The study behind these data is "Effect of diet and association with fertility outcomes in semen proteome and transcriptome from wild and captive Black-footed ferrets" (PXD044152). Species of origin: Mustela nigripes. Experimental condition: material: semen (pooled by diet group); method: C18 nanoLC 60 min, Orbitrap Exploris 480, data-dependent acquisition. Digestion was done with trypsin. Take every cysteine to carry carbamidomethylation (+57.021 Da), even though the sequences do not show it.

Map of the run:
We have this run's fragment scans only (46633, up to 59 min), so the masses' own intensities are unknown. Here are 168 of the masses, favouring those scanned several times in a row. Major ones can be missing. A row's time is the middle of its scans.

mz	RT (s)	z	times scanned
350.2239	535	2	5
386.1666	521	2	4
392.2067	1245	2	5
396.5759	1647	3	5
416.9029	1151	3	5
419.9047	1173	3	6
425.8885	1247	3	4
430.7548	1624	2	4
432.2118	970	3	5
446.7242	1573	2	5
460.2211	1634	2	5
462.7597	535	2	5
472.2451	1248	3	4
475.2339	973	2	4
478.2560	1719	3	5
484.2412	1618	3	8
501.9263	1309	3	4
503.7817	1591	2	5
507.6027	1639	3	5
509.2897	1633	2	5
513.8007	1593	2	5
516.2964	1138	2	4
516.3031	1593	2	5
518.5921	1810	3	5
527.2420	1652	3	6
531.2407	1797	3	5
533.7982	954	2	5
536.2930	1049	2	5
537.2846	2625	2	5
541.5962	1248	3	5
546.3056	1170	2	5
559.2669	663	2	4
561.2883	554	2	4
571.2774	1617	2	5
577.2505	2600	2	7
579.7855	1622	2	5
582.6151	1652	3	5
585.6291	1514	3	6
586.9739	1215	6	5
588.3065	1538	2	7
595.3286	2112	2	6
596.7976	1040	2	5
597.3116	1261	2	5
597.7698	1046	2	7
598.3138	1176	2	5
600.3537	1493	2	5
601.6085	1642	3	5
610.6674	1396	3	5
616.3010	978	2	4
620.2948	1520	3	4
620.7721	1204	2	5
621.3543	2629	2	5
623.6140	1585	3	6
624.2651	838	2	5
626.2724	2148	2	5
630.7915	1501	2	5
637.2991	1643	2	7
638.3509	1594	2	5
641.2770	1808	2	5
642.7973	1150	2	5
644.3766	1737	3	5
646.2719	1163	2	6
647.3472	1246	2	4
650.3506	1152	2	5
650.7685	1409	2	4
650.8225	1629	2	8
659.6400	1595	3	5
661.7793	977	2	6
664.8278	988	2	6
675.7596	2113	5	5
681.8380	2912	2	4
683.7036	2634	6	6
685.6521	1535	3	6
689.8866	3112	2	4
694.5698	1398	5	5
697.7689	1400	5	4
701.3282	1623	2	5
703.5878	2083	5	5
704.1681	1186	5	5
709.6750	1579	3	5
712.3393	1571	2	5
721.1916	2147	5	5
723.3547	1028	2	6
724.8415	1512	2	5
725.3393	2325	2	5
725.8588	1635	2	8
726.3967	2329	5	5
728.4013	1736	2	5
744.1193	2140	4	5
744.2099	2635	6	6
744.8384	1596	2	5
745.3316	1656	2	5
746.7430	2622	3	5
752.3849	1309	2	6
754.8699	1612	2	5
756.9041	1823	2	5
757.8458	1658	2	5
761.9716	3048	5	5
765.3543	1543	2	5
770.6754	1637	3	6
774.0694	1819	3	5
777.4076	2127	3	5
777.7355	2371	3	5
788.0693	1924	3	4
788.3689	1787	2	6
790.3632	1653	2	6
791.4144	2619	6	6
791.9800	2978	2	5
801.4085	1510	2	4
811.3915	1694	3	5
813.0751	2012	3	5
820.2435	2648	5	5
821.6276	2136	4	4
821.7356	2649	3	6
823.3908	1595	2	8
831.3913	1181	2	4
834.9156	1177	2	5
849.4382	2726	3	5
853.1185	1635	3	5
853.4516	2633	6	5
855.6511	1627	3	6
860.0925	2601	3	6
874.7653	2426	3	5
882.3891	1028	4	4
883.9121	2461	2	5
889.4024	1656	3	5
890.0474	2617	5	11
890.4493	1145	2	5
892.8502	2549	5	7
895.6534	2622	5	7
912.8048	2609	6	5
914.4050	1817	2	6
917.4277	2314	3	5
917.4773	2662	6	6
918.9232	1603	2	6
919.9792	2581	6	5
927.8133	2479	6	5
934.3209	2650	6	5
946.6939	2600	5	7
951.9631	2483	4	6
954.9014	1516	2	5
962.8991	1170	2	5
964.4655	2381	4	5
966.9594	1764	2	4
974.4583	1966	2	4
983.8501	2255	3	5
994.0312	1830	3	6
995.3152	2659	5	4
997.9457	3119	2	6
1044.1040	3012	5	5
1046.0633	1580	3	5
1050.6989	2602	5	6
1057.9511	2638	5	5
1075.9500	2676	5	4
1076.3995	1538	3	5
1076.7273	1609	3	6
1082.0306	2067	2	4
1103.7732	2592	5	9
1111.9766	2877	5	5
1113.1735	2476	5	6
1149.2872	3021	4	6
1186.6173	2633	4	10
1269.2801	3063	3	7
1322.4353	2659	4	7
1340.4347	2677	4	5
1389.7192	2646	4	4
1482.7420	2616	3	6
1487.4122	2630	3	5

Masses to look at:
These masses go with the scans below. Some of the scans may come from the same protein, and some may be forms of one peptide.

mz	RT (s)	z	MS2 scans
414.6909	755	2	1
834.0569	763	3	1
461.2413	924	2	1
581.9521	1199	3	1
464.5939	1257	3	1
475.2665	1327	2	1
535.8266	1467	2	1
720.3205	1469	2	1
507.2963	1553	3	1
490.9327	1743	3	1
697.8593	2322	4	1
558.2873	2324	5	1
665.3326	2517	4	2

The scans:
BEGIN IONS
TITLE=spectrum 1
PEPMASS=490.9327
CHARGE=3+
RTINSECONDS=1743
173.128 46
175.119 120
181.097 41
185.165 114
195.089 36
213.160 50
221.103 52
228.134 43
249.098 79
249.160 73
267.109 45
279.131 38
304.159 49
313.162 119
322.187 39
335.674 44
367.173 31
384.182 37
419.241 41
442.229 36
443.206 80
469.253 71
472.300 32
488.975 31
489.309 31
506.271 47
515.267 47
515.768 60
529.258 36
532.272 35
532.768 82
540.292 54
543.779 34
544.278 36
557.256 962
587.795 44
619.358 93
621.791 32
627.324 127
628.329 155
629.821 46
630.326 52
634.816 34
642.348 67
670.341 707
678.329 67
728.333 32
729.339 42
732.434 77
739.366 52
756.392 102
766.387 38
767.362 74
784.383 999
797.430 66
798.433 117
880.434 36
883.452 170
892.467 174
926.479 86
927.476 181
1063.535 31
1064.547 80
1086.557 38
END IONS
Labelled peaks:
- 175.119: y1
- 322.187: y2
- 419.241: y3
- 506.271: y4
- 619.358: y5
- 732.434: y6
- 892.467: y7
- 515.267: y8 2+
- 1086.557: y9
- 543.779: y9 2+
- 629.821: y11 2+
- 213.160: b2
- 739.366: b7
- 185.165: a2
- 515.768: y8 2+ isotope
- 544.278: y9 2+ isotope
- 630.326: y11 2+ isotope
Proposed sequence: VLTAGHCILSPFR [probable]
From: Serine protease 42 isoform X1 (LOC101687160, A0A8U0MZS8, Mustela putorius)

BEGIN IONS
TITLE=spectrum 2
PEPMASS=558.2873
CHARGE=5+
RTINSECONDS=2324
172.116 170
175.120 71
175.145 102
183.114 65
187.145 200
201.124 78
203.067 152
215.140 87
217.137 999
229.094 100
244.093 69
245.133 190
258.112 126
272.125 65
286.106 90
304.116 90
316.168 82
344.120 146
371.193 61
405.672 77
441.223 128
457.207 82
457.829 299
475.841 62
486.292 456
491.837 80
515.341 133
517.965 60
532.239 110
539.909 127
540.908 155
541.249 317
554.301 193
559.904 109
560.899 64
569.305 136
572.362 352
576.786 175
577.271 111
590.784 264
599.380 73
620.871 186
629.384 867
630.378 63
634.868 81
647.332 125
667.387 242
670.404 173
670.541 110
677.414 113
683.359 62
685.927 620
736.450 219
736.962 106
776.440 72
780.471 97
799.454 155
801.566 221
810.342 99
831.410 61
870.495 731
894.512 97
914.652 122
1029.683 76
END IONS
Labelled peaks:
- 175.120: y1
- 441.223: y3
- 554.301: y4
- 667.387: y5
- 780.471: y6
- 894.512: y7
- 569.305: y9 2+
- 683.359: y11 2+
- 810.342: b7
- 405.672: b7 2+
- 541.249: b10 2+
- 590.784: b11 2+
- 647.332: b12 2+
- 532.239: b10-H2O 2+
Proposed sequence: KEQDGDHITGVLQEVDQNIILHER as its M+1 isotope [secure]
From: Serine protease 42 isoform X1 (LOC101687160, A0A8U0MZS8, Mustela putorius)

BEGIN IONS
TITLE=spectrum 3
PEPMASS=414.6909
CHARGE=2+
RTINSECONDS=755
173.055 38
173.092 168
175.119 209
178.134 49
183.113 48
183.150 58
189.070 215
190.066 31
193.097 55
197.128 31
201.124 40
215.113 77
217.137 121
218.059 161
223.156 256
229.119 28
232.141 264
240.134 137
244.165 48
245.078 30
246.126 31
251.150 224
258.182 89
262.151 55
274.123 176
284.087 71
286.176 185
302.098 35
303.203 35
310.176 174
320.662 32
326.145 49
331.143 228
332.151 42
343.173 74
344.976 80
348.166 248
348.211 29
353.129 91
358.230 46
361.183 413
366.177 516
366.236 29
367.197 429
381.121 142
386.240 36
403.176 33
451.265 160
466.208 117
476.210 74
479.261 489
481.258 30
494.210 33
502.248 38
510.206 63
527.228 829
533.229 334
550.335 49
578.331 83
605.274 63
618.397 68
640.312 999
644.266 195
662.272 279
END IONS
Labelled peaks:
- 310.176: y2
- 367.197: y3
- 527.228: y4
- 640.312: y5
- 320.662: y5 2+
- 189.070: b2
- 510.206: y4-NH3
- 331.143: internal LCG
- 381.121: internal CGY
- 494.210: internal LCGY
Proposed sequence: GMLCGYK [probable]
From: Serine protease 42 isoform X1 (LOC101687160, A0A8U0MZS8, Mustela putorius)
Probably co-isolated: HIDLVEGDEGR, 3+, precursor 413.87. Ions: y1 175.119, y2 232.141, b2 251.150, y3 361.183, b3 366.177, y4 476.210, b4 479.261, y5 533.229, b5 578.331, y6 662.272

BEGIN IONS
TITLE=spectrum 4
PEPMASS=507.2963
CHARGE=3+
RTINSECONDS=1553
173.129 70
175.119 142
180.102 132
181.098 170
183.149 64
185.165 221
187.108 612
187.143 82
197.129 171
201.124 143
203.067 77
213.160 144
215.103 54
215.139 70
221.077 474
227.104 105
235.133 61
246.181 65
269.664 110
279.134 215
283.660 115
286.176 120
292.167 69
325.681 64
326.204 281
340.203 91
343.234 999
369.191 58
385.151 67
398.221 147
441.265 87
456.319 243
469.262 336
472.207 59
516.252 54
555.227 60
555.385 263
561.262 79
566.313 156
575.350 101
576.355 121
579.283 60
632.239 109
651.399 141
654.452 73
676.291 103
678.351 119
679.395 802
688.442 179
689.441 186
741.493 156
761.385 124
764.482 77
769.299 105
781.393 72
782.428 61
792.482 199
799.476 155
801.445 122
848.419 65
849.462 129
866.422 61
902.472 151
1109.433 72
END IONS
Labelled peaks:
- 246.181: y2
- 343.234: y3
- 456.319: y4
- 555.385: y5
- 654.452: y6
- 741.493: y7
- 579.283: b5
- 678.351: b6
- 866.422: b8
- 326.204: y3-NH3
- 561.262: b5-H2O
- 761.385: b7-H2O
- 848.419: b8-H2O
- 286.176: internal SVV
Proposed sequence: SAYKEVTSVVIPVK [secure]
From: Serine protease 42 isoform X1 (LOC101687160, A0A8U0MZS8, Mustela putorius)

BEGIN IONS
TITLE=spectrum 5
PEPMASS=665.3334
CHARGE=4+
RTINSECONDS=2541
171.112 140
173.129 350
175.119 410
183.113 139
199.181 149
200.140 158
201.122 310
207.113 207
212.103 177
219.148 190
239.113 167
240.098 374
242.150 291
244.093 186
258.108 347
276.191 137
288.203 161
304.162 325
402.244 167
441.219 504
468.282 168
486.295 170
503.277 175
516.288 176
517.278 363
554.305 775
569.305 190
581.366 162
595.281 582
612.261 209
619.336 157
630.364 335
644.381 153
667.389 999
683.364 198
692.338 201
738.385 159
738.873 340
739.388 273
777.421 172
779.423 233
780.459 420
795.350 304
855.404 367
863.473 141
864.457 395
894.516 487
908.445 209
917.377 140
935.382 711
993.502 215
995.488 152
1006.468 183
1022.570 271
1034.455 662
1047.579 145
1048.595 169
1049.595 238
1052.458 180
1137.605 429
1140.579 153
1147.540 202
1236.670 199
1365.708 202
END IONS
Labelled peaks:
- 175.119: y1
- 304.162: y2
- 441.219: y3
- 554.305: y4
- 667.389: y5
- 894.516: y7
- 1022.570: y8
- 1137.605: y9
- 569.305: y9 2+
- 1236.670: y10
- 1365.708: y11
- 683.364: y11 2+
- 258.108: b2
- 1052.458: b10
- 503.277: y8-NH3 2+
- 738.385: y12-H2O 2+
- 738.873: y12-NH3 2+
- 240.098: b2-H2O
- 935.382: b9-H2O
- 1034.455: b10-H2O
- 1147.540: b11-H2O
- 242.150: internal LQ
- 244.093: internal QD
Proposed sequence: EQDGDHITGVLQEVDQNIILHER [secure]
From: Serine protease 42 isoform X1 (LOC101687160, A0A8U0MZS8, Mustela putorius)

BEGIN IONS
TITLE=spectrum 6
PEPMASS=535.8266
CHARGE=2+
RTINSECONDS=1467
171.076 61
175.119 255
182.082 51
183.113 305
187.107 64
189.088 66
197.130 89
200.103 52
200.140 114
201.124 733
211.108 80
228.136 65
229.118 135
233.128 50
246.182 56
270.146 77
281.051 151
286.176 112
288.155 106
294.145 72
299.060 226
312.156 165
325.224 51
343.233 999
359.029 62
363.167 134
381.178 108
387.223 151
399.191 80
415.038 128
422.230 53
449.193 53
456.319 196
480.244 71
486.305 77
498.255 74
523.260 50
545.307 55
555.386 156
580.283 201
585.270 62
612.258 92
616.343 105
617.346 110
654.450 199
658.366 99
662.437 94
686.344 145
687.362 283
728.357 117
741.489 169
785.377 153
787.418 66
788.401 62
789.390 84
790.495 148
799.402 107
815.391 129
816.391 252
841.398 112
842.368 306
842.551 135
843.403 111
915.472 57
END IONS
Compared with scan 4, this peptide measures about 449.23 Da lighter. Recurring here: that scan's y2, y3, y4, y5, y6 and y7. Moved by the same mass: that scan's b6 to 229.118 (b2 here).
Labelled peaks:
- 246.182: y2
- 343.233: y3
- 456.319: y4
- 555.386: y5
- 654.450: y6
- 741.489: y7
- 229.118: b2
- 325.224: y3-H2O
- 211.108: b2-H2O
- 312.156: b3-H2O
- 399.191: b4-H2O
- 498.255: b5-H2O
- 201.124: a2
- 270.146: internal VTS-H2O
- 286.176: internal SVV
- 288.155: internal VTS
- 387.223: internal VTSV
Proposed sequence: EVTSVVIPVK [secure]
From: Serine protease 42 isoform X1 (LOC101687160, A0A8U0MZS8, Mustela putorius)
Probably co-isolated: TRLEADEVAAQLER, 3+, precursor 534.28. Ions: y1 175.119, y4 545.307, y5 616.343, b6 686.344, b7 815.391

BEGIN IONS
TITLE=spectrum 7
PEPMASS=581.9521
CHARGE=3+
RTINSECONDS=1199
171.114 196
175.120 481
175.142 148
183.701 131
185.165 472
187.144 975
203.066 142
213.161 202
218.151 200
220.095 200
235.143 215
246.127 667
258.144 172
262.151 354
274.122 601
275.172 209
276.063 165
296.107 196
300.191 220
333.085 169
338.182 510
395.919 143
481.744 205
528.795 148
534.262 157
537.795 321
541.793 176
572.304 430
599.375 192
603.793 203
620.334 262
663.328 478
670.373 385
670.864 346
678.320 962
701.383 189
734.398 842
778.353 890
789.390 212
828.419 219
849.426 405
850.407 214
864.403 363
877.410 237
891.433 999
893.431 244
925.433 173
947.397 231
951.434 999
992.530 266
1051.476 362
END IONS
Labelled peaks: -
Proposed sequence: not identified

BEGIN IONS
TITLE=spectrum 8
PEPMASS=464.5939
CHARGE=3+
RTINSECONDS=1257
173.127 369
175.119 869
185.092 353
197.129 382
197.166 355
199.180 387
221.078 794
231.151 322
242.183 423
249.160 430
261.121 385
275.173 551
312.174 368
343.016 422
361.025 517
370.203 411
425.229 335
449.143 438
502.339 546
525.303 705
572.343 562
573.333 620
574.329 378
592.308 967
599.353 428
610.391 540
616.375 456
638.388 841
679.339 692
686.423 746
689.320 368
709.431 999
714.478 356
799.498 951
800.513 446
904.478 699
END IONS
Labelled peaks:
- 275.173: y2
- 592.308: y5
- 679.339: y6
- 242.183: b2
- 502.339: b4
- 616.375: b5
- 599.353: b5-NH3
Proposed sequence: KLLFNPSGPYQK [secure]
From: Chemokine like factor (CKLF, M3Y102, Mustela putorius)

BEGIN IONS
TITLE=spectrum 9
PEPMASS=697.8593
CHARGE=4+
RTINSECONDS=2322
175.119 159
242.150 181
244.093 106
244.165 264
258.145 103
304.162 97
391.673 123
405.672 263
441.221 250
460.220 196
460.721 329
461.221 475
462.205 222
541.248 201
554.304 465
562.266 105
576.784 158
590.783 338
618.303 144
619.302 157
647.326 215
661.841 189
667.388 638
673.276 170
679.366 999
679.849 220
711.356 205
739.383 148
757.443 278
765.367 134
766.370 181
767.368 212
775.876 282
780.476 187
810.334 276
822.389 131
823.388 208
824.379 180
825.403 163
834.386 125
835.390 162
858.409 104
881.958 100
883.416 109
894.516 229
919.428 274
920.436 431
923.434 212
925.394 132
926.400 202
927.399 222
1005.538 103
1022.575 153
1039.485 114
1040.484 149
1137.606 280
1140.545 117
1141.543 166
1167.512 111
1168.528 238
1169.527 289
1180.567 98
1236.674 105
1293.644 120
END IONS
Labelled peaks:
- 175.119: y1
- 304.162: y2
- 441.221: y3
- 554.304: y4
- 667.388: y5
- 780.476: y6
- 894.516: y7
- 1022.575: y8
- 1137.606: y9
- 1236.674: y10
- 258.145: b2
- 673.276: b6
- 810.334: b7
- 405.672: b7 2+
- 923.434: b8
- 541.248: b10 2+
- 1180.567: b11
- 590.783: b11 2+
- 1293.644: b12
- 647.326: b12 2+
- 711.356: b13 2+
- 775.876: b14 2+
- 825.403: b15 2+
- 1005.538: y8-NH3
- 767.368: b14-NH3 2+
- 242.150: internal LQ
- 244.093: internal QD
Proposed sequence: KEQDGDHITGVLQEVDQNIILHER as its M+2 isotope [secure]
From: Serine protease 42 isoform X1 (LOC101687160, A0A8U0MZS8, Mustela putorius)

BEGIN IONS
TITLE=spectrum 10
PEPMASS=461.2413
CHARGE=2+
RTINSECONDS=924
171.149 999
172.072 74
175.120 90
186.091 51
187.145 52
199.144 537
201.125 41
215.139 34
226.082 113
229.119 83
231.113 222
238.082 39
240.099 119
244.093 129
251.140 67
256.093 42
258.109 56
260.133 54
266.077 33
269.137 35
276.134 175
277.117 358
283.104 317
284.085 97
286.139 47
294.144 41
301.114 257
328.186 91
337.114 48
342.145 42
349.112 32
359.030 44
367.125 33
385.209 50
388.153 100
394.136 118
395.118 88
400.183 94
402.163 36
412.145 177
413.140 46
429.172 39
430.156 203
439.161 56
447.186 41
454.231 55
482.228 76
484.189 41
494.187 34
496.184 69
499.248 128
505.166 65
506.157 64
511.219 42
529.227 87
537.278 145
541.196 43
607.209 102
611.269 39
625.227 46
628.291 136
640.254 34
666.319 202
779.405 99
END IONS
Labelled peaks:
- 175.120: y1
- 537.278: y4
- 666.319: y5
- 779.405: y6
- 385.209: b4
- 499.248: b5
- 260.133: y4-H2O 2+
- 482.228: b5-NH3
Proposed sequence: AALENFTR [probable]
From: IQ domain-containing protein F1 (IQCF1, M3YK44, Mustela putorius)

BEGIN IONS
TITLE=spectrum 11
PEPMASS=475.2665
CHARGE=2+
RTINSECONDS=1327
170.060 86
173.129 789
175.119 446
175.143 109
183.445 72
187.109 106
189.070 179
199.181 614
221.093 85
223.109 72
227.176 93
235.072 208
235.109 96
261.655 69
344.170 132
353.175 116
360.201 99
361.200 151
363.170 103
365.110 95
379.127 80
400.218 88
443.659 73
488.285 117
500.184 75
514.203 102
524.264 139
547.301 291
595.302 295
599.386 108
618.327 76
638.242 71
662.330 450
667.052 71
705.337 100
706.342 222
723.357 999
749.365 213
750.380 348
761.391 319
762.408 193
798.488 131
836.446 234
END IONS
Labelled peaks:
- 175.119: y1
- 361.200: y2
- 524.264: y3
- 595.302: y4
- 723.357: y5
- 836.446: y6
- 227.176: b2
- 344.170: y2-NH3
- 199.181: a2
- 363.170: internal QAY
Proposed sequence: IIQAYWR [secure]
From: IQ domain-containing protein F1 (IQCF1, M3YK44, Mustela putorius)

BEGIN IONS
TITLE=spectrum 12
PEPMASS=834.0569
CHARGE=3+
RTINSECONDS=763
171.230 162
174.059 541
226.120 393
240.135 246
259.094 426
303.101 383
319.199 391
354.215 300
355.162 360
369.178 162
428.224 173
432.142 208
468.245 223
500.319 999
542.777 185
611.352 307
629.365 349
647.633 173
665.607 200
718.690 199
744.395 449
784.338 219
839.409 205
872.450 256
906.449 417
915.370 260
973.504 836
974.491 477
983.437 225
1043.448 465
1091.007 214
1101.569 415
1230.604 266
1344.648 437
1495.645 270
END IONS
Labelled peaks:
- 500.319: y4
- 629.365: y5
- 744.395: y6
- 872.450: y7
- 973.504: y8
- 1101.569: y9
- 1230.604: y10
- 1344.648: y11
- 906.449: y15 2+
- 174.059: b1
- 303.101: b2
- 432.142: b3
- 915.370: b7
- 1043.448: b8
- 611.352: y5-H2O
- 428.224: y7-NH3 2+
- 542.777: y9-NH3 2+
- 1091.007: y18-NH3 2+
- 226.120: internal PQ
- 259.094: internal EE
- 354.215: internal PQK
- 355.162: internal PEQ
- 468.245: internal PEQI
Proposed sequence: (ac)-MEEEKPEQINEQTQDEPQKK [secure]
From: IQ domain-containing protein F1 (IQCF1, M3YK44, Mustela putorius)

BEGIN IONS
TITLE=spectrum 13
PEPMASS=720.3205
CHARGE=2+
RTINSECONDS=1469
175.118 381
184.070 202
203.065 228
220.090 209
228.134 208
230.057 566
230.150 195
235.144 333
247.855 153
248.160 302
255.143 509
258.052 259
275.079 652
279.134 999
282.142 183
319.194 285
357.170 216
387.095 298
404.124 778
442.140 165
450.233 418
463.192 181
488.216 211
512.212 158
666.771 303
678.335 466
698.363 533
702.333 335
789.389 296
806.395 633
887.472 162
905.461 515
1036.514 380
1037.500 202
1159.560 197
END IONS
Labelled peaks:
- 248.160: y2
- 319.194: y3
- 450.233: y4
- 678.335: y6
- 806.395: y7
- 905.461: y8
- 1036.514: y9
- 275.079: b2
- 404.124: b3
- 230.150: y2-H2O
- 789.389: y7-NH3
- 887.472: y8-H2O
- 258.052: b2-NH3
- 387.095: b3-NH3
- 228.134: internal VQ
- 357.170: internal VQE
- 488.216: internal EMVQ
Proposed sequence: CNEMVQEVMATK [secure]
From: Serine protease 42 isoform X1 (LOC101687160, A0A8U0MZS8, Mustela putorius)

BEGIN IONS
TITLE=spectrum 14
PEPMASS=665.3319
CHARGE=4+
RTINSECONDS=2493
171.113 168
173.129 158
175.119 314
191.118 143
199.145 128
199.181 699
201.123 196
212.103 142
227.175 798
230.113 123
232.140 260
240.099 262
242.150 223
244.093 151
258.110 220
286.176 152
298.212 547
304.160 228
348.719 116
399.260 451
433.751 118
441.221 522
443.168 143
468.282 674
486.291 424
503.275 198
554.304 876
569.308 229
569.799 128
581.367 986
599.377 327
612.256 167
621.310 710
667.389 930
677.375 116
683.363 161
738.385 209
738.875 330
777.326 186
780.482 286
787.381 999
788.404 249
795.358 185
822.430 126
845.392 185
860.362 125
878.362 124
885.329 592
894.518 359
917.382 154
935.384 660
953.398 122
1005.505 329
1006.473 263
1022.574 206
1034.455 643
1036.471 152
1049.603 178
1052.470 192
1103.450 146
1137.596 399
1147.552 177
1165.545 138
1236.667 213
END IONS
Same precursor as scan 5. Recurring here: that scan's y4, y5, y7, y8, y9, y9 2+, y10 and y11 2+.
Labelled peaks:
- 175.119: y1
- 304.160: y2
- 441.221: y3
- 554.304: y4
- 667.389: y5
- 780.482: y6
- 894.518: y7
- 1022.574: y8
- 1137.596: y9
- 569.308: y9 2+
- 1236.667: y10
- 683.363: y11 2+
- 258.110: b2
- 953.398: b9
- 1052.470: b10
- 1165.545: b11
- 503.275: y8-NH3 2+
- 738.385: y12-H2O 2+
- 738.875: y12-NH3 2+
- 240.099: b2-H2O
- 777.326: b7-H2O
- 878.362: b8-H2O
- 935.384: b9-H2O
- 1034.455: b10-H2O
- 1147.552: b11-H2O
- 230.113: a2
- 199.181: internal II-CO
- 227.175: internal II
- 242.150: internal LQ
- 244.093: internal QD
Proposed sequence: EQDGDHITGVLQEVDQNIILHER [secure]
From: Serine protease 42 isoform X1 (LOC101687160, A0A8U0MZS8, Mustela putorius)

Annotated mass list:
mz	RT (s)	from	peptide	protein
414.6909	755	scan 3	GMLCGYK	Serine protease 42 isoform X1 (A0A8U0MZS8)
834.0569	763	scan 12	(ac)-MEEEKPEQINEQTQDEPQKK	IQCF1
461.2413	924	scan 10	AALENFTR	IQCF1
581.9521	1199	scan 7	not assigned	-
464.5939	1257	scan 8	KLLFNPSGPYQK	CKLF
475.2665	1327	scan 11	IIQAYWR	IQCF1
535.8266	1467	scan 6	EVTSVVIPVK	Serine protease 42 isoform X1 (A0A8U0MZS8)
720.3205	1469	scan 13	CNEMVQEVMATK	Serine protease 42 isoform X1 (A0A8U0MZS8)
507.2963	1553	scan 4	SAYKEVTSVVIPVK	Serine protease 42 isoform X1 (A0A8U0MZS8)
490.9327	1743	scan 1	VLTAGHCILSPFR	Serine protease 42 isoform X1 (A0A8U0MZS8)
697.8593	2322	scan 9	KEQDGDHITGVLQEVDQNIILHER as its M+2 isotope	Serine protease 42 isoform X1 (A0A8U0MZS8)
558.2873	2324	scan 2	KEQDGDHITGVLQEVDQNIILHER as its M+1 isotope	Serine protease 42 isoform X1 (A0A8U0MZS8)
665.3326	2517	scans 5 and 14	EQDGDHITGVLQEVDQNIILHER	Serine protease 42 isoform X1 (A0A8U0MZS8)

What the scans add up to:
- Scans 1, 2, 3, 4, 5, 6, 9, 13 and 14: 7 peptides of Serine protease 42 isoform X1 (LOC101687160, A0A8U0MZS8, Mustela putorius). These scans cover residues 125-137, 146-159, 218-253 and 260-266 of its 352 residues.
- Scans 10, 11 and 12: 3 peptides of IQ domain-containing protein F1 (IQCF1, M3YK44, Mustela putorius). These scans cover residues 1-20, 120-127 and 157-163 of its 209 residues.